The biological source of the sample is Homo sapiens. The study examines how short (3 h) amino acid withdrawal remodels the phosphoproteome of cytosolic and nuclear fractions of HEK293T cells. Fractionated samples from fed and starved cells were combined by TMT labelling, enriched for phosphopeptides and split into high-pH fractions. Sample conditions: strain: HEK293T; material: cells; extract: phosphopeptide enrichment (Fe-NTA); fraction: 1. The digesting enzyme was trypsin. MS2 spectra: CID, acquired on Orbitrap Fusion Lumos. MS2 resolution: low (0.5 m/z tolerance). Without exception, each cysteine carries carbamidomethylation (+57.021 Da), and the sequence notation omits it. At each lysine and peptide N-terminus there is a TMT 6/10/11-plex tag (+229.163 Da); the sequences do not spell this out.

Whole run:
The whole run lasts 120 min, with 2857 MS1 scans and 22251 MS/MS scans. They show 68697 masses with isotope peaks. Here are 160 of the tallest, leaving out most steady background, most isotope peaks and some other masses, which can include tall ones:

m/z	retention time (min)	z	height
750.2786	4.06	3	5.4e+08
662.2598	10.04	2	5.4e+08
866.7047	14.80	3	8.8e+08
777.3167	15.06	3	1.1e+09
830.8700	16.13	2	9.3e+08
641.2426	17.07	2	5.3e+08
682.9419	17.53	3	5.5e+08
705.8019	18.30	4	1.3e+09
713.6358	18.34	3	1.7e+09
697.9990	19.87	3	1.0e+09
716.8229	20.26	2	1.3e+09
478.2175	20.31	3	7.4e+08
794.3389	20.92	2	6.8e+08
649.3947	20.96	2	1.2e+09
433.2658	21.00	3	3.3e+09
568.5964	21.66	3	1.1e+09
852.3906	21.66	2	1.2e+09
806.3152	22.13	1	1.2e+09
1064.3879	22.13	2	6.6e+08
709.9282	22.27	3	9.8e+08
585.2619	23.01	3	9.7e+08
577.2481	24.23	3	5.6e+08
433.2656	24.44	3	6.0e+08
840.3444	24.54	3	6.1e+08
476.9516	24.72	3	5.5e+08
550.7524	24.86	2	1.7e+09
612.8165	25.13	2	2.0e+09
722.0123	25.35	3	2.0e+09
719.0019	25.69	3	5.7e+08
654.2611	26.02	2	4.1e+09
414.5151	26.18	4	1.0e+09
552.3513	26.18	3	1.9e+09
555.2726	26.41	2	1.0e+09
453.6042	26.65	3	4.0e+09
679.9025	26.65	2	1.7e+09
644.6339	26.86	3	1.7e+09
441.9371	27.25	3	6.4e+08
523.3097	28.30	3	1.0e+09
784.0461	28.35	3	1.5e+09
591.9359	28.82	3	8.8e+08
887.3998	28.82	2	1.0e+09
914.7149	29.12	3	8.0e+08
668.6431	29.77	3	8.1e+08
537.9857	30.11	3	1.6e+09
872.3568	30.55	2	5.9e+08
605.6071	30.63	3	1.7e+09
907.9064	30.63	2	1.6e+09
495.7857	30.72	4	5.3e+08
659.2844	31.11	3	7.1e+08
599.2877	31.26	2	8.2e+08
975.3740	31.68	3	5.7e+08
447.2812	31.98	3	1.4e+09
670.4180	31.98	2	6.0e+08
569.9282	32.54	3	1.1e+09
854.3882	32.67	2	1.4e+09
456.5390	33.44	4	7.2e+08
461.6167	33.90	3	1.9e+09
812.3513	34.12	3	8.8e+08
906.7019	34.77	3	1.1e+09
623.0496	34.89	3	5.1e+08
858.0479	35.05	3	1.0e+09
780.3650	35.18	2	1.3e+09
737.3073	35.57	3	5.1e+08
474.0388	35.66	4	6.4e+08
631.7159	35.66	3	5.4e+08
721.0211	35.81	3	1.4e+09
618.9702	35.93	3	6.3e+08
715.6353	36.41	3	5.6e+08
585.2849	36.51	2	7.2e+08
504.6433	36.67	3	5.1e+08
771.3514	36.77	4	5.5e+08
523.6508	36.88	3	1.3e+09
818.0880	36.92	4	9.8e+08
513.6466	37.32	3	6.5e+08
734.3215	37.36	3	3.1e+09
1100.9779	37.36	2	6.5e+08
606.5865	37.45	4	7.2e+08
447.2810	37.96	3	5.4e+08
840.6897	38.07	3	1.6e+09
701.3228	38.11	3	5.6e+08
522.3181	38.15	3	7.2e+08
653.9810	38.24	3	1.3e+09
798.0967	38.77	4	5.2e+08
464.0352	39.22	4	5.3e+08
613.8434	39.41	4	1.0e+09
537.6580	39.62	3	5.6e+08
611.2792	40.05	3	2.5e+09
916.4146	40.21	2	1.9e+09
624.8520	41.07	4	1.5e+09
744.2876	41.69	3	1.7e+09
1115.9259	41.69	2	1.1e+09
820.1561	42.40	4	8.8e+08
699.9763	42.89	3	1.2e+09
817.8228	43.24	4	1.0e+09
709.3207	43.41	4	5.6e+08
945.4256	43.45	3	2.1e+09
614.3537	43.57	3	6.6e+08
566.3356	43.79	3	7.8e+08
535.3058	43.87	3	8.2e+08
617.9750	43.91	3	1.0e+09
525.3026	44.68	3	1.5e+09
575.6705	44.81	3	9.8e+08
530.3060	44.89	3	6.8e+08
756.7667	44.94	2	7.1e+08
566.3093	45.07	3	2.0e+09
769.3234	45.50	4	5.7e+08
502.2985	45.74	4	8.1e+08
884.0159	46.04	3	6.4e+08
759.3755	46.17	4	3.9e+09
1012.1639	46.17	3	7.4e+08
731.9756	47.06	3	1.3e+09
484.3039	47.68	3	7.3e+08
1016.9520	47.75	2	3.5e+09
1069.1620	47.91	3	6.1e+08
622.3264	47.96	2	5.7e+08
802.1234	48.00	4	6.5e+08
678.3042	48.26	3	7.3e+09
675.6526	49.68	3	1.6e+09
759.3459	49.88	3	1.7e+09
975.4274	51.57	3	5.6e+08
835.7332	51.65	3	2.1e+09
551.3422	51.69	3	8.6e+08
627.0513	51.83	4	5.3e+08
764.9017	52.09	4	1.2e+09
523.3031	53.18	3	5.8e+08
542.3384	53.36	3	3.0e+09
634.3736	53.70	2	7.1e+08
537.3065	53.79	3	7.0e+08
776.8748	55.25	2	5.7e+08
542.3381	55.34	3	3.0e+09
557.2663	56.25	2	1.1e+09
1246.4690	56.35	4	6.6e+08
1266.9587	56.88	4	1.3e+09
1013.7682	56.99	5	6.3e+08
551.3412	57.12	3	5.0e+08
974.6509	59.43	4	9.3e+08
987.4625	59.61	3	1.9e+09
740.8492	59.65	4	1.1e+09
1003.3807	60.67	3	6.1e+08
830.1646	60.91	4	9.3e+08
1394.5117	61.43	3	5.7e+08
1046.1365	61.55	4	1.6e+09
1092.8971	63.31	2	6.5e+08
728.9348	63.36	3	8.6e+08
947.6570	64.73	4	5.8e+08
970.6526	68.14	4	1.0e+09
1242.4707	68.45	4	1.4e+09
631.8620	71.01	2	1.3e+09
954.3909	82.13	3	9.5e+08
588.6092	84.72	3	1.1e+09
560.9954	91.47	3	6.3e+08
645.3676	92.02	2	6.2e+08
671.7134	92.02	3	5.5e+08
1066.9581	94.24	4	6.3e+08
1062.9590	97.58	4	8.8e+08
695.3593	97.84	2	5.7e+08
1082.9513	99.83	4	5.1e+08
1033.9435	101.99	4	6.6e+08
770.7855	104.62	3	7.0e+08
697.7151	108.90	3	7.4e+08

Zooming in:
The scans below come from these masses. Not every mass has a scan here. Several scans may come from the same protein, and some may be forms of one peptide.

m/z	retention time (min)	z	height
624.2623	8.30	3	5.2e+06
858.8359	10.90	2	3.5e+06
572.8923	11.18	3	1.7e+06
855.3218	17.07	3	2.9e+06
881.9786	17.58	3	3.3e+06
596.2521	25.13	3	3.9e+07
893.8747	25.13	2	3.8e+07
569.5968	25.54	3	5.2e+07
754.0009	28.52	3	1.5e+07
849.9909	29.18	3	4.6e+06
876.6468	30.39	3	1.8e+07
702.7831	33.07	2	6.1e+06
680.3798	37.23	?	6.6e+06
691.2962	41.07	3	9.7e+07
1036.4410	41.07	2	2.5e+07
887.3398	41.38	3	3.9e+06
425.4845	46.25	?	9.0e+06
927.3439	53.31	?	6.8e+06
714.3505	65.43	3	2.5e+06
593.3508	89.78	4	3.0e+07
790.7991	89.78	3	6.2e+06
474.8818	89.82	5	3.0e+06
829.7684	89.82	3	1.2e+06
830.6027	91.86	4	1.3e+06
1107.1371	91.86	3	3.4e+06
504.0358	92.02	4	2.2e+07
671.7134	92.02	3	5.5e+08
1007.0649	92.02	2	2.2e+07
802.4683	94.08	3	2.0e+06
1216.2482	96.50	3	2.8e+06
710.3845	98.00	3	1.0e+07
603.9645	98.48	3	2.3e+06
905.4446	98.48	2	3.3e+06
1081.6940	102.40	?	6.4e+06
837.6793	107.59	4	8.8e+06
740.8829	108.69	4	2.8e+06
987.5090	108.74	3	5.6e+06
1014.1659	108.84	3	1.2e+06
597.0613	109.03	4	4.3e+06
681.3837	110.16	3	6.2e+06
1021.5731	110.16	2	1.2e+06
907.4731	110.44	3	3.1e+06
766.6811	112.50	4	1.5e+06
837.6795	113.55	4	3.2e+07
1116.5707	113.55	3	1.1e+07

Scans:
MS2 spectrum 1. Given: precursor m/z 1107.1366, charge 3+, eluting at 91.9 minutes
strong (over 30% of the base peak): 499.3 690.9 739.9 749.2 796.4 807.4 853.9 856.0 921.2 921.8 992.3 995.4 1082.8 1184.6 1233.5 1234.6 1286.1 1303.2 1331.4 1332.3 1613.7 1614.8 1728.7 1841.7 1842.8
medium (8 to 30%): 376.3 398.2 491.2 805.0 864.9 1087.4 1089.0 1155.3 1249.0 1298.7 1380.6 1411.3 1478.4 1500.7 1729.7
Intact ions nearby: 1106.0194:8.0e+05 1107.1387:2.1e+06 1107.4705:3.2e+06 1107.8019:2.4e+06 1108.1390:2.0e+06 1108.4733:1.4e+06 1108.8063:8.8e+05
Assignment: PATPAEDDEDDDIDLFGS[Phospho]DNEEEDK
ID confidence: 99%
Next best: none close
Identified fragments: 376.3 = y(1); 491.2 = y(2); 749.2 = y(4); 992.3 = y(6); 1331.4 = y(9); 1478.4 = y(10); 739.9 = y(10)++; 853.9 = y(12)++; 1082.8 = y(16)++; 1411.3 = y(22)++; 398.2 = b(2); 499.3 = b(3); 796.4 = b(6); 1500.7 = b(12); 1613.7 = b(13); 807.4 = b(13)++; 1728.7 = b(14); 864.9 = b(14)++; 1841.7 = b(15); 921.2 = b(15)++; 995.4 = b(16)++; 1286.1 = b(21)++; 1233.5 = y(9)-H3PO4; 1380.6 = y(10)-H3PO4; 690.9 = y(10)-H3PO4++; 805.0 = y(12)-H3PO4++; 856.0 = b(14)-H2O++; 1155.3 = b(9) or b(19)-H2O++; 1234.6 = y(9)-H3PO4 M+1; 1332.3 = y(9) M+1; 1614.8 = b(13) M+1; 1729.7 = b(14) M+1; 1842.8 = b(15) M+1

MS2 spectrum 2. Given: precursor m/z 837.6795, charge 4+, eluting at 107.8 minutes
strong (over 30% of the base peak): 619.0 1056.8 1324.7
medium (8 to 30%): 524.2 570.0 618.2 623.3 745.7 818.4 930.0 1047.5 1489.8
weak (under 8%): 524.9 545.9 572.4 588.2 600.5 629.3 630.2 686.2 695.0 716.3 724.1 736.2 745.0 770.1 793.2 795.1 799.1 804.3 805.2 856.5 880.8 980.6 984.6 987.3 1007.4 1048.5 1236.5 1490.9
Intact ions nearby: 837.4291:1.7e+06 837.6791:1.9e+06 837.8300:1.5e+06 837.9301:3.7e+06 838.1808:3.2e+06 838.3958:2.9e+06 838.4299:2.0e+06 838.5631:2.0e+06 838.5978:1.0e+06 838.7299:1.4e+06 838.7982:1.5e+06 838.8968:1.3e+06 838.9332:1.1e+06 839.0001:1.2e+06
Assignment: EAEALLQSM[Oxidation]GLTPESPIVPPPMS[Phospho]PSSK
ID confidence: 80%
Next best: EAEALLQSM[Oxidation]GLTPESPIVPPPMSPSS[Phospho]K (confidence 5%)
Identified fragments (first sequence): 1236.5 = y(9); 619.0 = y(9)++; 930.0 = y(15)++; 980.6 = y(16)++; 630.2 = b(4); 856.5 = b(6); 984.6 = b(7); 1489.8 = b(12); 745.7 = b(12)++; 1056.8 = b(18)++; 716.3 = y(5)-H3PO4; 570.0 = y(9)-H3PO4++; 1047.5 = b(18)-H2O++; 1490.9 = b(12) M+1

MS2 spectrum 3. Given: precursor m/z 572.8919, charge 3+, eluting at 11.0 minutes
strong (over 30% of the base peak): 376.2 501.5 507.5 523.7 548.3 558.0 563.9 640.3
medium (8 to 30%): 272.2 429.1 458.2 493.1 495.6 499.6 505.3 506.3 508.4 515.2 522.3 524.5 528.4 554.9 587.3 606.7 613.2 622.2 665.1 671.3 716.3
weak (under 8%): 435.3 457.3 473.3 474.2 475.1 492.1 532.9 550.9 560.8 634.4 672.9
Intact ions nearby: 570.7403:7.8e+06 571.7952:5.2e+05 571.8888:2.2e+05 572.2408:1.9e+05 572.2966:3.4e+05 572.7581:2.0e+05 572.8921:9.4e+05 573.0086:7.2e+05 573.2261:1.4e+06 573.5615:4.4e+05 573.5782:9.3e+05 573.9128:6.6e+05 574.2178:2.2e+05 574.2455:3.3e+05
Assignment: S[Phospho]SSDS[Phospho]DDEEK
ID confidence: 25%
Next best: SS[Phospho]SDS[Phospho]DDEEK (confidence 20%); SSS[Phospho]DS[Phospho]DDEEK (confidence 15%); S[Phospho]SS[Phospho]DSDDEEK (confidence 10%)
Identified fragments (first sequence): 376.2 = y(1); 505.3 = y(2); 634.4 = y(3); 606.7 = b(8)++; 671.3 = b(9)++; 473.3 = b(3)-H3PO4; 493.1 = b(7)-H3PO4++; 558.0 = b(8)-H3PO4++; 622.2 = b(9)-H3PO4++; 506.3 = y(2) M+1

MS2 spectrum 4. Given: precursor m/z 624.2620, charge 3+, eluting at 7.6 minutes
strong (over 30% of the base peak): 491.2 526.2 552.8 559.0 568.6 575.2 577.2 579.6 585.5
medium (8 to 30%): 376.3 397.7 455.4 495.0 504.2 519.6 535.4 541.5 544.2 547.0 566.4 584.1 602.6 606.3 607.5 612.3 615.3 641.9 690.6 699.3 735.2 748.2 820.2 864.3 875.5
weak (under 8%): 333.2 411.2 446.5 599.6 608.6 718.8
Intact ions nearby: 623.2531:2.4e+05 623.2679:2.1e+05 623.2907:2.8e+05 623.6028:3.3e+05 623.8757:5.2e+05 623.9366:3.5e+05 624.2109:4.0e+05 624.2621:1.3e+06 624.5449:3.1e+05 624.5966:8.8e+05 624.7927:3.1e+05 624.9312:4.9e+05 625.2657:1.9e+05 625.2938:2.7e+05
Assignment: DHNS[Phospho]EDEDEDK
ID confidence: 99%
Next best: none close
Identified fragments: 376.3 = y(1); 491.2 = y(2); 735.2 = y(4); 864.3 = y(5); 446.5 = b(5)++; 504.2 = b(6)++; 568.6 = b(7)++; 690.6 = b(9)++; 748.2 = b(10)++; 333.2 = b(4)-H3PO4++; 397.7 = b(5)-H3PO4++; 455.4 = b(6)-H3PO4++; 519.6 = b(7)-H3PO4++; 577.2 = b(8)-H3PO4++; 641.9 = b(9)-H3PO4++; 699.3 = b(10)-H3PO4++

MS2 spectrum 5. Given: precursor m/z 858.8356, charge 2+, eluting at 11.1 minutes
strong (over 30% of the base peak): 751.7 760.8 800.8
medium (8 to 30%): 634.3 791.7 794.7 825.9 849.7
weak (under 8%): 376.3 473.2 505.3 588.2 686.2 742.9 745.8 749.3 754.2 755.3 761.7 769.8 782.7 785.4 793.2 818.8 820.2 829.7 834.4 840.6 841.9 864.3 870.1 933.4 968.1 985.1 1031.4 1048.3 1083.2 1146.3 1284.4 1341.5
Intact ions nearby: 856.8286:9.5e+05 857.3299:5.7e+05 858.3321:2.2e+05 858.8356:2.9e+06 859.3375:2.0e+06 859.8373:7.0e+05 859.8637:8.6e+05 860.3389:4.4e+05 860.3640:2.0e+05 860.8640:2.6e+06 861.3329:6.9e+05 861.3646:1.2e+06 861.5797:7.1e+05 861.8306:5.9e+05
Assignment: S[Phospho]SSDS[Phospho]DDEEK
ID confidence: 45%
Next best: SS[Phospho]SDS[Phospho]DDEEK (confidence 30%); SSS[Phospho]DS[Phospho]DDEEK (confidence 25%)
Identified fragments (first sequence): 376.3 = y(1); 505.3 = y(2); 634.3 = y(3); 749.3 = y(4); 1031.4 = y(6); 1146.3 = y(7); 686.2 = b(4); 1083.2 = b(7); 1341.5 = b(9); 933.4 = y(6)-H3PO4; 1048.3 = y(7)-H3PO4; 473.2 = b(3)-H3PO4; 588.2 = b(4)-H3PO4; 755.3 = b(5)-H3PO4; 849.7 = p-H2O++

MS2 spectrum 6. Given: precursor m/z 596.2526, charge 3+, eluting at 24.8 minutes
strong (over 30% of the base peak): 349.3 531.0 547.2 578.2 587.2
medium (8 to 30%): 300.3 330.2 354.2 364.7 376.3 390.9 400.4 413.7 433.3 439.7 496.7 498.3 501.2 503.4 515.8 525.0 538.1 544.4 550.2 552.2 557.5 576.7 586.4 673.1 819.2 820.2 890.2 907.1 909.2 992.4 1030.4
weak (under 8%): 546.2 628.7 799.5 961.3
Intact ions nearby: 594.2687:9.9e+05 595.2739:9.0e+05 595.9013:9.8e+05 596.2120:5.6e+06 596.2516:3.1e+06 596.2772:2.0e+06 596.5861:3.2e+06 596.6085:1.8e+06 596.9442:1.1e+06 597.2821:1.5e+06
Assignment: GSET[Phospho]PGAT[Phospho]PGS[Phospho]K
ID confidence: 80%
Next best: GS[Phospho]ETPGAT[Phospho]PGS[Phospho]K (confidence 15%)
Identified fragments (first sequence): 376.3 = y(1); 349.3 = y(4)++; 439.7 = y(5)++; 552.2 = y(8)++; 909.2 = b(7); 390.9 = y(5)-H3PO4++; 586.4 = b(4)-H3PO4; 992.4 = b(8)-H3PO4; 496.7 = b(8)-H3PO4++

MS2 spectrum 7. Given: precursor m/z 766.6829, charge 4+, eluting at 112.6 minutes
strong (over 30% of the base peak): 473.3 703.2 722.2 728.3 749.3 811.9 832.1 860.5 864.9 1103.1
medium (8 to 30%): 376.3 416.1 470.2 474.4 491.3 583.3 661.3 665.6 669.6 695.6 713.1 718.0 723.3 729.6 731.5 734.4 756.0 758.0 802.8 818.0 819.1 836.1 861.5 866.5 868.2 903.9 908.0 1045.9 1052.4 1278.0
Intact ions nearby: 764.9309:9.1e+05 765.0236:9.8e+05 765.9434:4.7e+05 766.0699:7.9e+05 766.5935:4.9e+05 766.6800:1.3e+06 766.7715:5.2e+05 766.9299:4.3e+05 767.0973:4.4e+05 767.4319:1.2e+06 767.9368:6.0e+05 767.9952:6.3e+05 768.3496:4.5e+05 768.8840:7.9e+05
Assignment: SIVSLMPEDQIS[Phospho]PVSEVLKPK
ID confidence: 75%
Next best: SIVSLMPEDQISPVS[Phospho]EVLKPK (confidence 10%)
Identified fragments (first sequence): 376.3 = y(1); 473.3 = y(2); 416.1 = y(3)++; 728.3 = y(9)++; 811.9 = y(10)++; 868.2 = y(11)++; 703.2 = y(14)+++; 1103.1 = y(15)++; 729.6 = b(5); 860.5 = b(6); 665.6 = b(10)++; 722.2 = b(11)++; 903.9 = b(14)++; 713.1 = b(11)-H2O++; 474.4 = y(2) M+1; 861.5 = b(6) M+1

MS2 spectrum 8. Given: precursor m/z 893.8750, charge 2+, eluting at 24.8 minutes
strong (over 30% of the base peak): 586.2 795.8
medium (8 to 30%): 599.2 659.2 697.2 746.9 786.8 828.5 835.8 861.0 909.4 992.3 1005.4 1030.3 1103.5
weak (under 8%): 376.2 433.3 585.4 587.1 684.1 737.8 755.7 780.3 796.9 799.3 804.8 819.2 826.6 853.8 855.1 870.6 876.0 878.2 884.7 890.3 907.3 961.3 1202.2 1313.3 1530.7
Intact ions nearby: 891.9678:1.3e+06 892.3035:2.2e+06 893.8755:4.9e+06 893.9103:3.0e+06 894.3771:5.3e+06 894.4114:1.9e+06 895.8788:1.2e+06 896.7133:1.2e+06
Assignment: GSET[Phospho]PGAT[Phospho]PGS[Phospho]K
ID confidence: 50%
Next best: GS[Phospho]ETPGAT[Phospho]PGS[Phospho]K (confidence 30%)
Identified fragments (first sequence): 376.2 = y(1); 697.2 = y(4); 878.2 = y(5); 1103.5 = y(8); 684.1 = b(4); 909.4 = b(7); 599.2 = y(4)-H3PO4; 780.3 = y(5)-H3PO4; 1005.4 = y(8)-H3PO4; 586.2 = b(4)-H3PO4; 992.3 = b(8)-H3PO4; 1313.3 = b(11)-H3PO4; 587.1 = b(4)-H3PO4 M+1

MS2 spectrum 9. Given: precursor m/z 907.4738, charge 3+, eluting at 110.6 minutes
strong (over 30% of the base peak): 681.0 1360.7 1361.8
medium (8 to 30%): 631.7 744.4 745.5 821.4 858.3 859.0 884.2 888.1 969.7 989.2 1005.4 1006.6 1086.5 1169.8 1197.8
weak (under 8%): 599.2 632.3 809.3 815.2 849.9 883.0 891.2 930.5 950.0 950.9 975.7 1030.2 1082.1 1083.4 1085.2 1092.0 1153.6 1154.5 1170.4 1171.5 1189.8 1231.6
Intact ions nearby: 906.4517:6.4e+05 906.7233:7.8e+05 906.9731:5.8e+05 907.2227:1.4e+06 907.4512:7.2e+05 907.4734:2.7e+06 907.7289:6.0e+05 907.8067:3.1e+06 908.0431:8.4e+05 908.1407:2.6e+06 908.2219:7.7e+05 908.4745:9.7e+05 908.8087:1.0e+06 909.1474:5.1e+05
Assignment: IPSFFPSPEEPPS[Phospho]PSAPSIAK
ID confidence: 65%
Next best: IPSFFPSPEEPPSPS[Phospho]APSIAK (confidence 25%)
Identified fragments (first sequence): 744.4 = y(5); 858.3 = y(14)++; 950.9 = y(16)++; 1189.8 = y(20)++; 821.4 = b(5); 1005.4 = b(7); 1231.6 = b(9); 989.2 = b(16)++; 809.3 = y(14)-H3PO4++; 1092.0 = y(19)-H3PO4++; 681.0 = y(11)++ or b(10)++; 1360.7 = y(11) or b(10)

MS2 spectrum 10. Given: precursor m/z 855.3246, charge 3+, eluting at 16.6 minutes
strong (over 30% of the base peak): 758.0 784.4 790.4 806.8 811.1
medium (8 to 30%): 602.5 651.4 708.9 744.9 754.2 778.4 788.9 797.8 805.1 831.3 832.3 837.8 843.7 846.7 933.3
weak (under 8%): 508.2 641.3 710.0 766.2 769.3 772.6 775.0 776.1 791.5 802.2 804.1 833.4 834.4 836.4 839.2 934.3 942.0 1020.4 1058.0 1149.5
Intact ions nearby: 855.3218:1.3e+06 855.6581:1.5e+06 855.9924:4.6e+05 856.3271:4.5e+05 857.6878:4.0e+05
Assignment: EVGSTETS[Phospho]QDGDAS[Phospho]SSEGEM[Oxidation]R
ID confidence: 15%
Next best: EVGSTETSQDGDASS[Phospho]S[Phospho]EGEM[Oxidation]R (confidence 15%); EVGSTETS[Phospho]QDGDASSS[Phospho]EGEM[Oxidation]R (confidence 10%); EVGSTETS[Phospho]QDGDASS[Phospho]SEGEM[Oxidation]R (confidence 10%)
Identified fragments (first sequence): 508.2 = y(4); 811.1 = y(7); 832.3 = b(6); 933.3 = b(7); 758.0 = b(12)++; 744.9 = b(13)-H3PO4++; 833.4 = b(6) M+1; 934.3 = b(7) M+1

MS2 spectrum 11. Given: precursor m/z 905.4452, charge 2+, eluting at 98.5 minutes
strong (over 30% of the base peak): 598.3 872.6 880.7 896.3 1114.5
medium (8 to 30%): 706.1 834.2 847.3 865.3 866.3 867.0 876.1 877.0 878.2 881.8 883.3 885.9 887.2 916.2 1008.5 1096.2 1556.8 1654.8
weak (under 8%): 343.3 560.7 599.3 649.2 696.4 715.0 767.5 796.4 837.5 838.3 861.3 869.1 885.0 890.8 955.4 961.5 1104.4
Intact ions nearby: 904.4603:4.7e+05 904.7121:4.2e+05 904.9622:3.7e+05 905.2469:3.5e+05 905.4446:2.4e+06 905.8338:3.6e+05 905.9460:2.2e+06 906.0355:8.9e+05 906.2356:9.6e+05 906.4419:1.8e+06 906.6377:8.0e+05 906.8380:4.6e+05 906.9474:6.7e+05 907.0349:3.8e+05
Assignment: LTAT[Phospho]PTPLGGMTGFH
ID confidence: 90%
Next best: LT[Phospho]ATPTPLGGMTGFH (confidence 10%)
Identified fragments (first sequence): 649.2 = y(6); 706.1 = y(7); 916.2 = y(9); 1114.5 = y(11); 343.3 = b(1); 696.4 = b(4); 1104.4 = b(8); 1654.8 = b(14); 598.3 = b(4)-H3PO4; 796.4 = b(6)-H3PO4; 876.1 = b(6)-H2O; 1556.8 = b(14)-H3PO4; 896.3 = p-H2O++; 877.0 = b(6)-H2O M+1

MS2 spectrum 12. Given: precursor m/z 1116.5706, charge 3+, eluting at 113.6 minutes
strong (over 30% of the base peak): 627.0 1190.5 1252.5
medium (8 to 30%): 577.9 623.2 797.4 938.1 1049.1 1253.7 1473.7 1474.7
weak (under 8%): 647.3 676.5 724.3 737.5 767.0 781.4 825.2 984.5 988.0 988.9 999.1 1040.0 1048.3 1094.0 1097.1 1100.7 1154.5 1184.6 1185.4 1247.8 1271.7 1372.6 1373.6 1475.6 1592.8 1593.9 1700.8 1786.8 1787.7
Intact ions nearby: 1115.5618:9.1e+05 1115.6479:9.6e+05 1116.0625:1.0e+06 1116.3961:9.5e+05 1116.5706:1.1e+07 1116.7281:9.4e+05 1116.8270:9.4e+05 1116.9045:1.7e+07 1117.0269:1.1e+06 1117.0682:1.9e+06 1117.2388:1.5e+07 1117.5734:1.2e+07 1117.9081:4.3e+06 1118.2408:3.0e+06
Assignment: EAEALLQSMGLTPESPIVPPPM[Oxidation]S[Phospho]PSSK
ID confidence: 85%
Next best: none close
Identified fragments: 647.3 = y(4); 1252.5 = y(9); 627.0 = y(9)++; 676.5 = y(10)++; 781.4 = y(12)++; 938.1 = y(15)++; 988.9 = y(16)++; 984.5 = b(7); 1372.6 = b(11); 1473.7 = b(12); 1786.8 = b(15); 999.1 = b(17)++; 1097.1 = b(19)++; 797.4 = y(5)-NH3; 1154.5 = y(9)-H3PO4; 577.9 = y(9)-H3PO4++; 1184.6 = b(9)-H2O; 1185.4 = b(9)-H2O M+1; 1373.6 = b(11) M+1; 1474.7 = b(12) M+1; 1787.7 = b(15) M+1

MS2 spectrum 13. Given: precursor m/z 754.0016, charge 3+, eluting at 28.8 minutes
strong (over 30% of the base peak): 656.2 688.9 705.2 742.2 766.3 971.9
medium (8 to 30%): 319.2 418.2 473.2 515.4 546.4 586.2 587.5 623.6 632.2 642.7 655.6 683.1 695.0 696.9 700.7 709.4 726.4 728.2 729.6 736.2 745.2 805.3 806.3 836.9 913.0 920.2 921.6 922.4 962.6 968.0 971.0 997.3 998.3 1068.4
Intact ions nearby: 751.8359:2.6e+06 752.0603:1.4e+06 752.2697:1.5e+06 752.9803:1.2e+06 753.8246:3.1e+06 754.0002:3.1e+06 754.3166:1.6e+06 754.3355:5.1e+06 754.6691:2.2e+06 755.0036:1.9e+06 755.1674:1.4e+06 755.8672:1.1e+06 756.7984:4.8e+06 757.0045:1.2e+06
Assignment: SVST[Phospho]PSEAGSQDSGDGAVGSR
ID confidence: 45%
Next best: SVS[Phospho]TPSEAGSQDSGDGAVGSR (confidence 25%); SVSTPS[Phospho]EAGSQDSGDGAVGSR (confidence 15%); S[Phospho]VSTPSEAGSQDSGDGAVGSR (confidence 10%)
Identified fragments (first sequence): 319.2 = y(3); 418.2 = y(4); 546.4 = y(6); 805.3 = y(9); 920.2 = y(10); 632.2 = y(14)++; 696.9 = y(15)++; 997.3 = b(7); 1068.4 = b(8); 728.2 = b(12)++; 971.9 = b(18)++; 586.2 = b(4)-H3PO4; 913.0 = b(17)-H2O++; 962.6 = b(18)-H2O++; 922.4 = b(18)-H3PO4++ or b(17)++; 998.3 = b(7) M+1

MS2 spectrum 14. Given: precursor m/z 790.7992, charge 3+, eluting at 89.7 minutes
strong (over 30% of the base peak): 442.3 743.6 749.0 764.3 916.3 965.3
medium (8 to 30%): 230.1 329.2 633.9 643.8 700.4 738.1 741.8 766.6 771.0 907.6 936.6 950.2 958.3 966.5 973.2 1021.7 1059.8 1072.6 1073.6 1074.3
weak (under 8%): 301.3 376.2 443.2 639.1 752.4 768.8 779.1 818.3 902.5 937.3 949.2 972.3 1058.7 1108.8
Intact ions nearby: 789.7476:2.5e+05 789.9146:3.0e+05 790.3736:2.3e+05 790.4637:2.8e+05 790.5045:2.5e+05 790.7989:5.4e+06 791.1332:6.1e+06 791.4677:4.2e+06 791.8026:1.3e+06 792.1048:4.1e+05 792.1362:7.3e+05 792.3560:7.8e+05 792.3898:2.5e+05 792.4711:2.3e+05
Assignment: VLPPPAGYVPIRT[Phospho]PARK
ID confidence: 55%
Next best: VLPPPAGY[Phospho]VPIRTPARK (confidence 35%)
Identified fragments (first sequence): 376.2 = y(1); 700.4 = y(4); 965.3 = y(15)++; 643.8 = y(15)+++; 1021.7 = y(16)++; 329.2 = b(1); 442.3 = b(2); 907.6 = y(14)-H2O++; 949.2 = b(16)-H3PO4++; 301.3 = a(1); 916.3 = y(14)++ or y(15)-H3PO4++; 443.2 = b(2) M+1

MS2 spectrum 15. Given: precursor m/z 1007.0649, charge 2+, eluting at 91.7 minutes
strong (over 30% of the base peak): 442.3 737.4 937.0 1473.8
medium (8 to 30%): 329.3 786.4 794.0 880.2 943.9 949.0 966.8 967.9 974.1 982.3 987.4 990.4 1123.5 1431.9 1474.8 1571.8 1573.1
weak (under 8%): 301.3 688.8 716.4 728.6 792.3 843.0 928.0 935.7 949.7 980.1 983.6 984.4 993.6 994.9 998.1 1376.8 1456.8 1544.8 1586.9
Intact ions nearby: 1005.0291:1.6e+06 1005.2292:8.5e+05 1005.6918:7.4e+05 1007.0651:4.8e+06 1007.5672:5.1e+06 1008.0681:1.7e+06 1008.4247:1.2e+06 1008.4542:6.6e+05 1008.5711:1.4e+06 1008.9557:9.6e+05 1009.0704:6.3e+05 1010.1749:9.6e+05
Assignment: VLPPPAGYVPIRT[Phospho]PAR
ID confidence: 90%
Next best: none close
Identified fragments: 1571.8 = y(14); 843.0 = y(15)++; 329.3 = b(1); 442.3 = b(2); 1123.5 = b(9); 792.3 = y(7)-H3PO4; 1376.8 = y(13)-H3PO4; 1456.8 = y(13)-H2O; 688.8 = y(13)-H3PO4++; 1473.8 = y(14)-H3PO4; 737.4 = y(14)-H3PO4++; 1586.9 = y(15)-H3PO4; 794.0 = y(15)-H3PO4++; 716.4 = b(5)-NH3; 1573.1 = b(13)-H3PO4; 301.3 = a(1); 786.4 = b(6)-H2O or y(14)++; 998.1 = p-H2O++

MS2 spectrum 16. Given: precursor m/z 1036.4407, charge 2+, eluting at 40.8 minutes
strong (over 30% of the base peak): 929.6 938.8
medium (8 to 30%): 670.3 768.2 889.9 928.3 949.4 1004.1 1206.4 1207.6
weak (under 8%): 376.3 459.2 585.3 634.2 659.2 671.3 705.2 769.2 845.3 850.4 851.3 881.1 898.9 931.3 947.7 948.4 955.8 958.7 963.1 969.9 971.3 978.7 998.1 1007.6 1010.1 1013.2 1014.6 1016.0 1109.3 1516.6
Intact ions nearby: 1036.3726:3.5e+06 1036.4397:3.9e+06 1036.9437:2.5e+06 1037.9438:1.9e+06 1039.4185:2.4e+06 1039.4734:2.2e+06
Assignment: GGDSIGET[Phospho]PT[Phospho]PGAS[Phospho]K
ID confidence: 98%
Next best: none close
Identified fragments: 376.3 = y(1); 768.2 = y(5); 949.4 = y(6); 459.2 = b(3); 659.2 = b(5); 845.3 = b(7); 670.3 = y(5)-H3PO4; 851.3 = y(6)-H3PO4; 931.3 = y(6)-H2O; 948.4 = y(7)-H3PO4; 928.3 = b(8)-H3PO4; 1206.4 = b(10)-H3PO4; 769.2 = y(5) M+1

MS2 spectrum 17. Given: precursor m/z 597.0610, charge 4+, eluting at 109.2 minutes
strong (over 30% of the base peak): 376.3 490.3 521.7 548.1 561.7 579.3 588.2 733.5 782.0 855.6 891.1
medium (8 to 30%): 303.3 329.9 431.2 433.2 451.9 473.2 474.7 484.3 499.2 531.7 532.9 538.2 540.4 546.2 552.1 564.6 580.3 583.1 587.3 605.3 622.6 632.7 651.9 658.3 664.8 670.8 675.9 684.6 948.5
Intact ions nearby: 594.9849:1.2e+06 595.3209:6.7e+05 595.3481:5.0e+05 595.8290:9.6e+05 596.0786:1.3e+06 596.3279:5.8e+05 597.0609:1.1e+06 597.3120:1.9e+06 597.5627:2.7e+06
Assignment: TMIIS[Phospho]PERLDPFADGGK
ID confidence: 75%
Next best: T[Phospho]MIISPERLDPFADGGK (confidence 25%)
Identified fragments (first sequence): 376.3 = y(1); 433.2 = y(2); 490.3 = y(3); 605.3 = y(4); 675.9 = b(9)++; 733.5 = b(10)++; 782.0 = b(11)++; 855.6 = b(12)++; 891.1 = b(13)++; 948.5 = b(14)++; 473.2 = y(3)-NH3; 587.3 = y(4)-H2O; 658.3 = y(5)-H2O; 684.6 = b(10)-H3PO4++; 303.3 = y(4)++ or a(1)

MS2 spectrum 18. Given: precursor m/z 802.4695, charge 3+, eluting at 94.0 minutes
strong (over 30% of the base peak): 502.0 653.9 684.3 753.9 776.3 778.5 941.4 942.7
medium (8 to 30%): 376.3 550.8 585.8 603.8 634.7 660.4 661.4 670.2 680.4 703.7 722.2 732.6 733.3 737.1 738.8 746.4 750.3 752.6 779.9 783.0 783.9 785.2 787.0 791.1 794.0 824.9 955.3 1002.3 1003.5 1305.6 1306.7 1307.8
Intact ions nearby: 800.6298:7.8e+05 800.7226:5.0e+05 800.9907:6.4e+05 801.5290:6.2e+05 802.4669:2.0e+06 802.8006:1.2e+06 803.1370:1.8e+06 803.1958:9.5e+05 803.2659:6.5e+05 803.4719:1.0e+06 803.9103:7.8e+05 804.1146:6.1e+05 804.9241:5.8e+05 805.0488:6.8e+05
Assignment: AFKQS[Phospho]PPAVPALGAGVK
ID confidence: 90%
Next best: none close
Identified fragments: 376.3 = y(1); 660.4 = y(5); 941.4 = y(8); 1305.6 = y(12); 653.9 = y(12)++; 737.1 = y(13)++; 733.3 = b(9)++; 502.0 = b(5)-H3PO4++; 634.7 = b(8)-H3PO4++; 684.3 = b(9)-H3PO4++; 732.6 = b(10)-H3PO4++; 824.9 = b(12)-H3PO4++; 550.8 = b(5)++ or b(6)-H3PO4++

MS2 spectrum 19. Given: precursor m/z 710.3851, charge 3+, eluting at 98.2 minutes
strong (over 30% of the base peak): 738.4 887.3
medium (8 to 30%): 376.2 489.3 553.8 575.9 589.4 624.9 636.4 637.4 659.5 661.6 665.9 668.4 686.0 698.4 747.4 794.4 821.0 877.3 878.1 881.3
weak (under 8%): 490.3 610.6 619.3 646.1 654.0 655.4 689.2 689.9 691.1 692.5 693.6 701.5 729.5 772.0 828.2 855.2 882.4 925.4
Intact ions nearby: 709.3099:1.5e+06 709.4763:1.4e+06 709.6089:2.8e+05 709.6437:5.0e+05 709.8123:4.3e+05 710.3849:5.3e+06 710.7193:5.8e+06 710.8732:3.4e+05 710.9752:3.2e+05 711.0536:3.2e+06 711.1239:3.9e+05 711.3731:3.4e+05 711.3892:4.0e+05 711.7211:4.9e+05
Assignment: ALQLSNS[Phospho]PGASSAFLK
ID confidence: 85%
Next best: ALQLS[Phospho]NSPGASSAFLK (confidence 10%)
Identified fragments (first sequence): 376.2 = y(1); 489.3 = y(2); 636.4 = y(3); 794.4 = y(5); 553.8 = y(9)++; 655.4 = b(4); 589.4 = b(9)++; 624.9 = b(10)++; 668.4 = b(11)++; 747.4 = b(13)++; 821.0 = b(14)++; 877.3 = b(15)++; 925.4 = b(7)-H3PO4; 575.9 = b(10)-H3PO4++; 698.4 = b(13)-H3PO4++; 772.0 = b(14)-H3PO4++; 490.3 = y(2) M+1

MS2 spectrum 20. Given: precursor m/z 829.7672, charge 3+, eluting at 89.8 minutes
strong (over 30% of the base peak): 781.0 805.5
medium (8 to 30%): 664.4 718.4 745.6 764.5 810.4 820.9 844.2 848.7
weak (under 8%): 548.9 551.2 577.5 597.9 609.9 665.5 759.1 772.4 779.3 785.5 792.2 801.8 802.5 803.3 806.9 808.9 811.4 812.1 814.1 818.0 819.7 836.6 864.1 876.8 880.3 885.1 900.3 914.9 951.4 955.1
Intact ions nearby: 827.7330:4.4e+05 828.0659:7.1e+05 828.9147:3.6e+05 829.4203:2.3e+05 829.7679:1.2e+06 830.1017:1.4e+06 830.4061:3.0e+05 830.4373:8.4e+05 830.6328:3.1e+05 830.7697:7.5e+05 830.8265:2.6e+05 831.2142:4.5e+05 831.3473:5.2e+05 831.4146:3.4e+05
Assignment: PSHLQPPSYGPVLS[Phospho]PMNK
ID confidence: 85%
Next best: PSHLQPPS[Phospho]YGPVLSPMNK (confidence 10%)
Identified fragments (first sequence): 718.4 = y(4); 848.7 = y(13)++; 551.2 = b(3); 664.4 = b(4); 745.6 = b(12)++; 836.6 = b(14)-H3PO4++; 764.5 = a(5)

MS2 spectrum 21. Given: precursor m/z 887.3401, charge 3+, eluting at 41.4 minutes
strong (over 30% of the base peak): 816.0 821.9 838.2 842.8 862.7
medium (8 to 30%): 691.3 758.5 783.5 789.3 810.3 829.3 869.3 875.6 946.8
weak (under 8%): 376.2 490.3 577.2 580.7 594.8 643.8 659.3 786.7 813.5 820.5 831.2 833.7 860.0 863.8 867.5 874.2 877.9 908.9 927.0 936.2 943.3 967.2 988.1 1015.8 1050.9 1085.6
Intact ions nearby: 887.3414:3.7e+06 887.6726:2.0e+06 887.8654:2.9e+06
Assignment: TDNVS[Phospho]DFS[Phospho]ESSDS[Phospho]ENSNK
ID confidence: 20%
Next best: TDNVS[Phospho]DFS[Phospho]ESS[Phospho]DSENSNK (confidence 10%); TDNVS[Phospho]DFSES[Phospho]SDS[Phospho]ENSNK (confidence 10%); TDNVS[Phospho]DFSESS[Phospho]DS[Phospho]ENSNK (confidence 10%)
Identified fragments (first sequence): 376.2 = y(1); 490.3 = y(2); 577.2 = y(3); 691.3 = y(4); 820.5 = y(5); 786.7 = y(11)++; 1050.9 = y(15)++; 659.3 = b(4); 869.3 = y(13)-H3PO4++; 643.8 = b(9)-H3PO4++; 936.2 = b(14)-H3PO4++

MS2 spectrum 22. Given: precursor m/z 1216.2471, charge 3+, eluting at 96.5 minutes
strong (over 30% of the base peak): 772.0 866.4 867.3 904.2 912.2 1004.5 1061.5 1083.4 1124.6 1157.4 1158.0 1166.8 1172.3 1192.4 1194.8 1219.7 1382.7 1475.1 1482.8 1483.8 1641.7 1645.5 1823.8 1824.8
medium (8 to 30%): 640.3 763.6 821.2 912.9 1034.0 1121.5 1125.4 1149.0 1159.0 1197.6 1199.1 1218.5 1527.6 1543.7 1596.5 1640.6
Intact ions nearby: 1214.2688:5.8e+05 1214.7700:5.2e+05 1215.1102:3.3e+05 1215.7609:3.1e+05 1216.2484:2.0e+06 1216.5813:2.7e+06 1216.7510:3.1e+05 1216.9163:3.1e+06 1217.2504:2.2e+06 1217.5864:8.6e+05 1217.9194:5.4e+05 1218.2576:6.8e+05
Assignment: TSSDS[Phospho]ALHTSVMNPSPQDTYPGPTPPSILPSR
ID confidence: 20%
Next best: TSSDSALHTS[Phospho]VMNPSPQDTYPGPTPPSILPSR (confidence 15%); TS[Phospho]SDSALHTSVMNPSPQDTYPGPTPPSILPSR (confidence 15%); TSS[Phospho]DSALHTSVMNPSPQDTYPGPTPPSILPSR (confidence 15%)
Identified fragments (first sequence): 866.4 = y(8); 1121.5 = y(11); 1218.5 = y(12); 1482.8 = y(14); 912.2 = y(17)++; 1004.5 = y(19)++; 1061.5 = y(20)++; 1219.7 = y(23)++; 763.6 = b(12)++; 1640.6 = b(13); 821.2 = b(13)++; 1083.4 = b(18)++; 772.0 = b(13)-H3PO4++; 1823.8 = b(16)-H3PO4; 1034.0 = b(18)-H3PO4++; 1124.6 = b(19)-H2O++; 912.9 = b(15)++ or b(16)-H3PO4++; 867.3 = y(8) M+1

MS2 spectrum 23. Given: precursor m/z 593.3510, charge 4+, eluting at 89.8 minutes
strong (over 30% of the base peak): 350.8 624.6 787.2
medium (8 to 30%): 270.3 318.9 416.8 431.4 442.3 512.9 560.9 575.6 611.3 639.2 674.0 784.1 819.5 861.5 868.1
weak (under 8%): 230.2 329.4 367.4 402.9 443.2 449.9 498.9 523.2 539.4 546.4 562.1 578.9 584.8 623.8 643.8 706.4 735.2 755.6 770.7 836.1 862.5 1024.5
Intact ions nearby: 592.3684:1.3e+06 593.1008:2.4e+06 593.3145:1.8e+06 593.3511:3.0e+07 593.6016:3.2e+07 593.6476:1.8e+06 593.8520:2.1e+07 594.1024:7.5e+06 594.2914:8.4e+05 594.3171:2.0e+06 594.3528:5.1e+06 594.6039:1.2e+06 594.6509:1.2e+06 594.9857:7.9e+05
Assignment: VLPPPAGYVPIRT[Phospho]PARK
ID confidence: 99%
Next best: none close
Identified fragments: 350.8 = y(4)++; 624.6 = y(8)++; 416.8 = y(8)+++; 674.0 = y(9)++; 449.9 = y(9)+++; 755.6 = y(10)++; 784.1 = y(11)++; 523.2 = y(11)+++; 819.5 = y(12)++; 868.1 = y(13)++; 329.4 = b(1); 442.3 = b(2); 539.4 = b(3); 270.3 = b(3)++; 318.9 = b(4)++; 861.5 = b(7); 431.4 = b(7)++; 1024.5 = b(8); 512.9 = b(8)++; 706.4 = y(10)-H3PO4++; 735.2 = y(11)-H3PO4++; 770.7 = y(12)-H3PO4++; 787.2 = b(13)-H3PO4++; 575.6 = y(8)-H3PO4++ or y(7)++; 443.2 = b(2) M+1; 862.5 = b(7) M+1

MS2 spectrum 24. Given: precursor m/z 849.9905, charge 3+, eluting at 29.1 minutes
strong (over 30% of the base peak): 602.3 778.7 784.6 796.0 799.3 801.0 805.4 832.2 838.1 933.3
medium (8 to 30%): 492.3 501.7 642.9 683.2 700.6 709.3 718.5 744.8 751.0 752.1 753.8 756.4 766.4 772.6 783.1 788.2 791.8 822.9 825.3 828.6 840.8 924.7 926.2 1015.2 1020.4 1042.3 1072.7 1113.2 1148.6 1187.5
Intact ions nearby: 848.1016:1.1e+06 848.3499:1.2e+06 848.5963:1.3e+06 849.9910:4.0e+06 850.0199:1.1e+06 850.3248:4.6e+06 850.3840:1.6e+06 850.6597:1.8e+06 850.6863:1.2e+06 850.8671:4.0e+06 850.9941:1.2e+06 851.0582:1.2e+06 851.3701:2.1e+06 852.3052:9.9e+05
Assignment: EVGSTETSQDGDASS[Phospho]S[Phospho]EGEMR
ID confidence: 40%
Next best: EVGSTETSQDGDAS[Phospho]SS[Phospho]EGEMR (confidence 25%); EVGSTETSQDGDAS[Phospho]S[Phospho]SEGEMR (confidence 25%)
Identified fragments (first sequence): 492.3 = y(4); 788.2 = y(6); 1042.3 = y(8); 1113.2 = y(9); 700.6 = y(12)++; 602.3 = b(4); 933.3 = b(7); 1020.4 = b(8); 1148.6 = b(9); 718.5 = b(12)++; 753.8 = b(13)++; 1015.2 = y(9)-H3PO4; 709.3 = b(12)-H2O++; 744.8 = b(13)-H2O++; 832.2 = b(15)-H3PO4++ or b(6); 1187.5 = b(20)++ or y(11)-H3PO4

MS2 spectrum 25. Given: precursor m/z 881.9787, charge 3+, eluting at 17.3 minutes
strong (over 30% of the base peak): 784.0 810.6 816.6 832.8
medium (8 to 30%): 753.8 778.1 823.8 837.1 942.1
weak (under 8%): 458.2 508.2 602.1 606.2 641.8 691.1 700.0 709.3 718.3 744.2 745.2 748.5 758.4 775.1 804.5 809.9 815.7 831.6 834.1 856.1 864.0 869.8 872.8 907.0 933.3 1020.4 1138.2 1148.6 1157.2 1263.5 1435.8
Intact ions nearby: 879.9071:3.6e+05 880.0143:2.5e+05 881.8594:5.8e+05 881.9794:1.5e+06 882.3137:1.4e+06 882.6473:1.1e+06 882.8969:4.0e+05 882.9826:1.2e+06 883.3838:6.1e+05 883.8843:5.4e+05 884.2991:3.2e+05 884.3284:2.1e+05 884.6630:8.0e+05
Assignment: EVGSTETSQDGDAS[Phospho]S[Phospho]S[Phospho]EGEM[Oxidation]R
ID confidence: 95%
Next best: none close
Identified fragments: 508.2 = y(4); 1138.2 = y(8); 691.1 = y(11)++; 856.1 = y(14)++; 907.0 = y(15)++; 458.2 = b(2); 602.1 = b(4); 933.3 = b(7); 1148.6 = b(9); 1263.5 = b(10); 1435.8 = b(12); 718.3 = b(12)++; 753.8 = b(13)++; 837.1 = b(14)++; 700.0 = y(12)-H3PO4++; 709.3 = b(12)-H2O++

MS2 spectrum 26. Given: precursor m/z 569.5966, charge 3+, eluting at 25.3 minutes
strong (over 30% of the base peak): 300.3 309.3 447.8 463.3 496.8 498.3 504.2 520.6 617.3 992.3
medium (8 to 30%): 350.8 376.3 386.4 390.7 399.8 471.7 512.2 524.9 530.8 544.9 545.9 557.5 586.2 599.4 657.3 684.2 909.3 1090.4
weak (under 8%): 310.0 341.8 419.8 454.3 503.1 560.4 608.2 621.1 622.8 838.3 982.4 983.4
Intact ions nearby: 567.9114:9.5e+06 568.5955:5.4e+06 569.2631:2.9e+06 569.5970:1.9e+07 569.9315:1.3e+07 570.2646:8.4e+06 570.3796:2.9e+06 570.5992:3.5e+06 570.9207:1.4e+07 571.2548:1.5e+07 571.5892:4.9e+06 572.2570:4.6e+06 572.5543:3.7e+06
Assignment: GSET[Phospho]PGAT[Phospho]PGSK
ID confidence: 65%
Next best: GS[Phospho]ETPGAT[Phospho]PGSK (confidence 35%)
Identified fragments (first sequence): 376.3 = y(1); 463.3 = y(2); 520.6 = y(3); 617.3 = y(4); 309.3 = y(4)++; 399.8 = y(5)++; 512.2 = y(8)++; 684.2 = b(4); 838.3 = b(6); 419.8 = b(6)++; 909.3 = b(7); 1090.4 = b(8); 545.9 = b(8)++; 622.8 = b(10)++; 599.4 = y(4)-H2O; 350.8 = y(5)-H3PO4++; 386.4 = y(6)-H3PO4++; 586.2 = b(4)-H3PO4; 992.3 = b(8)-H3PO4; 496.8 = b(8)-H3PO4++; 657.3 = b(11)-H2O++

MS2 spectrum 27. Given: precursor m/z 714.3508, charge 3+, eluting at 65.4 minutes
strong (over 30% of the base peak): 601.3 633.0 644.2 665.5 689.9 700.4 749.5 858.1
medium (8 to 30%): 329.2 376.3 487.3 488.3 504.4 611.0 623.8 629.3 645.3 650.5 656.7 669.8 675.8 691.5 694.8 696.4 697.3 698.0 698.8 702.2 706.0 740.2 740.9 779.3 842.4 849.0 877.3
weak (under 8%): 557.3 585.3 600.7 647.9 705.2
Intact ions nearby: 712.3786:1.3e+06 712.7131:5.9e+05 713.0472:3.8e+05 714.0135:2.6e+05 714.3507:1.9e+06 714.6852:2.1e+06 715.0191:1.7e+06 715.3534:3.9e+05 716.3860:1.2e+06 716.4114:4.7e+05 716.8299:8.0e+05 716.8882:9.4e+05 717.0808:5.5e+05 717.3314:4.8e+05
Assignment: IWDPTPSHTPAGAAT[Phospho]PGR
ID confidence: 85%
Next best: none close
Identified fragments: 329.2 = y(3); 877.3 = y(9); 650.5 = y(13)++; 749.5 = y(15)++; 644.2 = b(3); 842.4 = b(5); 633.0 = b(9)++; 779.3 = y(9)-H3PO4; 858.1 = b(15)-H3PO4++; 601.3 = y(13)-H3PO4++ or y(12)++; 700.4 = y(15)-H3PO4++ or y(14)++; 645.3 = b(3) M+1

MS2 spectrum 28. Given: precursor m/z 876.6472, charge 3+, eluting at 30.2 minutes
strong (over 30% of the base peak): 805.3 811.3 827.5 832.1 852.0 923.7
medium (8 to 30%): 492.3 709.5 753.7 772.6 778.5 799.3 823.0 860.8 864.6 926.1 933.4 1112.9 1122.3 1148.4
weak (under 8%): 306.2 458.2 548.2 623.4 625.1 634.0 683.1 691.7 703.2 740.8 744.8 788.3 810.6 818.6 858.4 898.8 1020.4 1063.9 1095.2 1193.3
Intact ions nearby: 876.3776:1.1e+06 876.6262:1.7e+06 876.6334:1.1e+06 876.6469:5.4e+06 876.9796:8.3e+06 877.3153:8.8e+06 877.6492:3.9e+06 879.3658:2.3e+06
Relative to scan 25, the neutral mass is about 15.99 Da lighter. Recurring here: scan 25's b(2), b(7), b(9) and b(13)++. Shifted by that mass, divided by the ion's charge: that scan's y(4) to 492.3, y(8) to 1122.3, y(11)++ to 683.1, y(15)++ to 898.8.
Assignment: EVGSTETSQDGDAS[Phospho]S[Phospho]S[Phospho]EGEMR
ID confidence: 85%
Next best: none close
Identified fragments: 306.2 = y(2); 492.3 = y(4); 1122.3 = y(8); 1193.3 = y(9); 683.1 = y(11)++; 740.8 = y(12)++; 898.8 = y(15)++; 458.2 = b(2); 703.2 = b(5); 832.1 = b(6); 933.4 = b(7); 1020.4 = b(8); 1148.4 = b(9); 753.7 = b(13)++; 1095.2 = y(9)-H3PO4; 548.2 = y(9)-H3PO4++; 634.0 = y(11)-H3PO4++; 691.7 = y(12)-H3PO4++; 799.3 = y(14)-H3PO4++; 623.4 = b(10)-H2O++; 709.5 = b(12)-H2O++; 744.8 = b(13)-H2O++; 1112.9 = b(19)-H3PO4++

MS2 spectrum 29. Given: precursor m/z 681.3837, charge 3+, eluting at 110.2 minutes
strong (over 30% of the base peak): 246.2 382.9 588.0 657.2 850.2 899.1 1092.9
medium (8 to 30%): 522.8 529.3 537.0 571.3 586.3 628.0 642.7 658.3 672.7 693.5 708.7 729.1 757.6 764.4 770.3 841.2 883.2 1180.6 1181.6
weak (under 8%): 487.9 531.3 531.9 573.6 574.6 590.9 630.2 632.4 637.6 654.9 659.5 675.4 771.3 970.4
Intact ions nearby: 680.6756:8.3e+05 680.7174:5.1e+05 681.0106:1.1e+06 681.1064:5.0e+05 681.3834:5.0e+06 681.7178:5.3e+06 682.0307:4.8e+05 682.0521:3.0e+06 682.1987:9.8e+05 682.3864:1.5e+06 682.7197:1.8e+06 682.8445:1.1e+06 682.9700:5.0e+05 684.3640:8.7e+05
Assignment: RVPLS[Phospho]PLSLLAGPADAR
ID confidence: 99%
Next best: none close
Identified fragments: 246.2 = y(2); 529.3 = y(5); 586.3 = y(6); 657.2 = y(7); 770.3 = y(8); 883.2 = y(9); 970.4 = y(10); 1180.6 = y(12); 590.9 = y(12)++; 537.0 = b(7)++; 693.5 = b(10)++; 729.1 = b(11)++; 757.6 = b(12)++; 841.2 = b(14)++; 899.1 = b(15)++; 764.4 = b(5)-H3PO4; 382.9 = b(5)-H3PO4++; 487.9 = b(7)-H3PO4++; 531.3 = b(8)-H3PO4++; 571.3 = b(8)-H2O++; 588.0 = b(9)-H3PO4++; 628.0 = b(9)-H2O++; 708.7 = b(12)-H3PO4++; 850.2 = b(15)-H3PO4++; 675.4 = p-H2O+++; 658.3 = y(7) M+1; 771.3 = y(8) M+1; 1181.6 = y(12) M+1

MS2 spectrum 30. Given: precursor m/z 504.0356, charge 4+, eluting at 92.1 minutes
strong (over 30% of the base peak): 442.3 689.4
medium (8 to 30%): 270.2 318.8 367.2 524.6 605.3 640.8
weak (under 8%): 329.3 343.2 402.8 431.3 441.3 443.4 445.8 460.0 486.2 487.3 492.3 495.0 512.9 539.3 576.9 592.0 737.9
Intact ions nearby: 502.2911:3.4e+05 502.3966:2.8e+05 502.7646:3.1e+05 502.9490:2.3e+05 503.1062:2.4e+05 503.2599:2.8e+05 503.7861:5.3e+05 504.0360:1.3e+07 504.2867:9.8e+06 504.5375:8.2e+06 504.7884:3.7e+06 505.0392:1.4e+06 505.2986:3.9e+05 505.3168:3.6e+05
Compared with scan 23, this peptide measures about 357.26 Da lighter. Shared peaks include scan 23's b(1), b(2), b(3), b(3)++, b(4)++ and b(7)++. Moved by the same mass, divided by the ion's charge: that scan's y(8)++ to 445.8 (y(7)++ here), y(10)++ to 576.9 (y(9)++ here), y(11)++ to 605.3 (y(10)++ here), y(12)++ to 640.8 (y(11)++ here), y(13)++ to 689.4 (y(12)++ here).
Assignment: VLPPPAGYVPIRT[Phospho]PAR
ID confidence: 98%
Next best: none close
Identified fragments: 343.2 = y(3); 445.8 = y(7)++; 576.9 = y(9)++; 605.3 = y(10)++; 640.8 = y(11)++; 689.4 = y(12)++; 737.9 = y(13)++; 524.6 = y(14)+++; 329.3 = b(1); 442.3 = b(2); 539.3 = b(3); 270.2 = b(3)++; 318.8 = b(4)++; 367.2 = b(5)++; 402.8 = b(6)++; 431.3 = b(7)++; 443.4 = b(2) M+1

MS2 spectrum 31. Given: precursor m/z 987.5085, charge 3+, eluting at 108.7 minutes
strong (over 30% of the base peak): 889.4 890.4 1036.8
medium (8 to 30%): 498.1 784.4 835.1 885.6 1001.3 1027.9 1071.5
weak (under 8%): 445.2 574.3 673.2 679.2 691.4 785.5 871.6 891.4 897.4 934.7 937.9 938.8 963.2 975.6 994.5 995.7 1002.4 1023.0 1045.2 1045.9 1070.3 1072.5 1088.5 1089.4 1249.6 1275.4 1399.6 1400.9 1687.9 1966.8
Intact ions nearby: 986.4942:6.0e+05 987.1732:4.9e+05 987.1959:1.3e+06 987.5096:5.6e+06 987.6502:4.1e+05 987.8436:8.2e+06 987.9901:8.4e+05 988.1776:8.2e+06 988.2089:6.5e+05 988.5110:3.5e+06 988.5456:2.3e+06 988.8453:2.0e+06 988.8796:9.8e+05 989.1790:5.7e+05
Assignment: QFS[Phospho]PTMSPTLSSITQGVPLDTSK
ID confidence: 85%
Next best: none close
Identified fragments: 679.2 = y(4); 889.4 = y(6); 1045.9 = y(18)++; 1001.3 = b(6); 1088.5 = b(7); 1399.6 = b(10); 1036.8 = b(17)++; 1249.6 = b(21)++; 871.6 = y(6)-H2O; 574.3 = b(3)-H3PO4; 1070.3 = b(7)-H2O; 1071.5 = b(7)-NH3; 835.1 = b(13)-H2O++; 885.6 = b(14)-H2O++; 937.9 = b(16)-H3PO4++; 1027.9 = b(17)-H2O++ or b(17)-NH3++; 890.4 = y(6) M+1; 1002.4 = b(6) M+1; 1072.5 = b(7)-NH3 M+1; 1089.4 = b(7) M+1

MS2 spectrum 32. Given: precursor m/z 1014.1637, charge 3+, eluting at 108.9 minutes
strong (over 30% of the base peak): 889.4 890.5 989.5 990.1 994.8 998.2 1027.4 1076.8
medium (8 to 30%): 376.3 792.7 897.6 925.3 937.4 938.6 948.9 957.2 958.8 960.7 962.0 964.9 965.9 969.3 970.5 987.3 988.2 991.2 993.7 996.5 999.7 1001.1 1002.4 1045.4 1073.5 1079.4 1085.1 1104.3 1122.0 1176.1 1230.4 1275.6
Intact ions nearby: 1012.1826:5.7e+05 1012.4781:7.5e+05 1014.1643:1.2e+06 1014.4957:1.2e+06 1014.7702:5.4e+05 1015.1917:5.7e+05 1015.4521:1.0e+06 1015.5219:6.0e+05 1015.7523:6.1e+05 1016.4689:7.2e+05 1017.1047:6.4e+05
Assignment: QFS[Phospho]PTMS[Phospho]PTLSSITQGVPLDTSK
ID confidence: 20%
Next best: QFS[Phospho]PTMSPTLS[Phospho]SITQGVPLDTSK (confidence 10%); QFS[Phospho]PTMSPTLSS[Phospho]ITQGVPLDTSK (confidence 10%); QFSPTMS[Phospho]PTLS[Phospho]SITQGVPLDTSK (confidence 5%)
Identified fragments (first sequence): 889.4 = y(6); 988.2 = y(7); 1045.4 = y(8); 937.4 = y(16)++; 1001.1 = b(6); 998.2 = b(15)++; 1076.8 = b(17)++; 1176.1 = y(20)-H2O++; 925.3 = b(14)-H2O++; 989.5 = b(15)-H2O++; 1027.4 = b(17)-H3PO4++ or b(16)++; 890.5 = y(6) M+1

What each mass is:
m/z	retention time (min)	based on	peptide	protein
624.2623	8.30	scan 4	DHNS[Phospho]EDEDEDK	SLU7
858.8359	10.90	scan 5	S[Phospho]SSDS[Phospho]DDEEK (site uncertain)	SLU7
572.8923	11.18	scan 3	S[Phospho]SSDS[Phospho]DDEEK (only a guess)	SLU7, if the peptide is right
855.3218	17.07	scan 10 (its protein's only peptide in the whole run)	EVGSTETS[Phospho]QDGDAS[Phospho]SSEGEM[Oxidation]R (only a guess)	PHF23, if the peptide is right (rests on one peptide)
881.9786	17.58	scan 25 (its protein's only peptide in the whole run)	EVGSTETSQDGDAS[Phospho]S[Phospho]S[Phospho]EGEM[Oxidation]R	PHF23 (rests on one peptide)
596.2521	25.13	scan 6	GSET[Phospho]PGAT[Phospho]PGS[Phospho]K (site uncertain)	SF3B1
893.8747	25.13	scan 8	GSET[Phospho]PGAT[Phospho]PGS[Phospho]K (uncertain)	SF3B1, if the peptide is right
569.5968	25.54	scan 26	GSET[Phospho]PGAT[Phospho]PGSK (site uncertain)	SF3B1
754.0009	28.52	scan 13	SVST[Phospho]PSEAGSQDSGDGAVGSR (site uncertain)	DYNC1I2 (or a close relative)
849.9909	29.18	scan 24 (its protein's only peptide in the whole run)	EVGSTETSQDGDASS[Phospho]S[Phospho]EGEMR (site uncertain)	PHF23 (rests on one peptide)
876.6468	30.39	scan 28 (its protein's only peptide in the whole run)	EVGSTETSQDGDAS[Phospho]S[Phospho]S[Phospho]EGEMR	PHF23 (rests on one peptide)
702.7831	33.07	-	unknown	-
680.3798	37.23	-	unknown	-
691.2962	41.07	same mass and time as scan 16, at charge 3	GGDSIGET[Phospho]PT[Phospho]PGAS[Phospho]K	SF3B1
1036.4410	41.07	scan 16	GGDSIGET[Phospho]PT[Phospho]PGAS[Phospho]K	SF3B1
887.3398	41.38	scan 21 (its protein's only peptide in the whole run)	TDNVS[Phospho]DFS[Phospho]ESSDS[Phospho]ENSNK (only a guess)	JMJD1C, if the peptide is right (rests on one peptide)
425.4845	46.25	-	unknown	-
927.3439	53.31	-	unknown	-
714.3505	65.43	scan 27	IWDPTPSHTPAGAAT[Phospho]PGR	SF3B1
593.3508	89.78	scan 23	VLPPPAGYVPIRT[Phospho]PARK	SF3B1
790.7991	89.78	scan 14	VLPPPAGYVPIRT[Phospho]PARK (site uncertain)	SF3B1
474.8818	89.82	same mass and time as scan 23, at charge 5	VLPPPAGYVPIRT[Phospho]PARK	SF3B1
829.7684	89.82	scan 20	PSHLQPPSYGPVLS[Phospho]PMNK (site uncertain)	TP73
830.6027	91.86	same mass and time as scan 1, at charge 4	PATPAEDDEDDDIDLFGS[Phospho]DNEEEDK	EEF1D
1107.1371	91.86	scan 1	PATPAEDDEDDDIDLFGS[Phospho]DNEEEDK	EEF1D
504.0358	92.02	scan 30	VLPPPAGYVPIRT[Phospho]PAR	SF3B1
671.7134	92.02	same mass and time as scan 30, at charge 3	VLPPPAGYVPIRT[Phospho]PAR	SF3B1
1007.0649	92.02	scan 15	VLPPPAGYVPIRT[Phospho]PAR	SF3B1
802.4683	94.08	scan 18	AFKQS[Phospho]PPAVPALGAGVK	TP73
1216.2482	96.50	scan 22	TSSDS[Phospho]ALHTSVMNPSPQDTYPGPTPPSILPSR (only a guess)	CRTC2, if the peptide is right
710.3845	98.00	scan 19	ALQLSNS[Phospho]PGASSAFLK (site uncertain)	AKAP13
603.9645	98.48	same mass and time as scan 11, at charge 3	LTAT[Phospho]PTPLGGMTGFH (site uncertain)	SF3B1
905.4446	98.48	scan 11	LTAT[Phospho]PTPLGGMTGFH (site uncertain)	SF3B1
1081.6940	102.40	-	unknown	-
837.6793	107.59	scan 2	EAEALLQSM[Oxidation]GLTPESPIVPPPMS[Phospho]PSSK (site uncertain)	DYNC1I2
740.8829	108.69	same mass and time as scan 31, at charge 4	QFS[Phospho]PTMSPTLSSITQGVPLDTSK	CRTC2
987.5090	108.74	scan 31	QFS[Phospho]PTMSPTLSSITQGVPLDTSK	CRTC2
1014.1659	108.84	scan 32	QFS[Phospho]PTMS[Phospho]PTLSSITQGVPLDTSK (only a guess)	CRTC2, if the peptide is right
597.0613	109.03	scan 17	TMIIS[Phospho]PERLDPFADGGK (site uncertain)	SF3B1
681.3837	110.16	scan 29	RVPLS[Phospho]PLSLLAGPADAR	CRTC2
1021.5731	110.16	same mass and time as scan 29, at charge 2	RVPLS[Phospho]PLSLLAGPADAR	CRTC2
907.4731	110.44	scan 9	IPSFFPSPEEPPS[Phospho]PSAPSIAK (site uncertain)	AKAP13
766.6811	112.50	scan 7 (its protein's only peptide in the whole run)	SIVSLMPEDQIS[Phospho]PVSEVLKPK (site uncertain)	PRR14L (rests on one peptide)
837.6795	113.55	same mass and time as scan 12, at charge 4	EAEALLQSMGLTPESPIVPPPM[Oxidation]S[Phospho]PSSK	DYNC1I2
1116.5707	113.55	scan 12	EAEALLQSMGLTPESPIVPPPM[Oxidation]S[Phospho]PSSK	DYNC1I2

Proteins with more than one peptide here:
- Scans 2, 12 and 13: 2 peptides of Isoform 2B of Cytoplasmic dynein 1 intermediate chain 2 (DYNC1I2, Q13409-2). These scans cover residues 59-106 of its 632 residues. 1 of the peptides could also come from a close relative.
- Scans 4 and 5: 2 peptides of Pre-mRNA-splicing factor SLU7 (SLU7, O95391). These scans cover residues 232-242 and 511-520 of its 586 residues. Scan 3 may belong here too.
- Scans 6, 11, 14, 15, 16, 17, 23, 26, 27 and 30: 7 peptides of Splicing factor 3B subunit 1 (SF3B1, O75533). These scans cover residues 125-141, 241-270, 319-333 and 414-445 of its 1304 residues. Scan 8 may belong here too.
- Scans 9 and 19: 2 peptides of A-kinase anchor protein 13 (AKAP13, Q12802). These scans cover residues 977-992 and 2697-2717 of its 2813 residues.
- Scans 18 and 20: 2 peptides of Tumor protein p73 (TP73, O15350). These scans cover residues 329-345 and 399-416 of its 636 residues.
- Scans 29 and 31: 2 peptides of CREB-regulated transcription coactivator 2 (CRTC2, Q53ET0). These scans cover residues 429-445 and 454-476 of its 693 residues. Scans 22 and 32 may belong here too.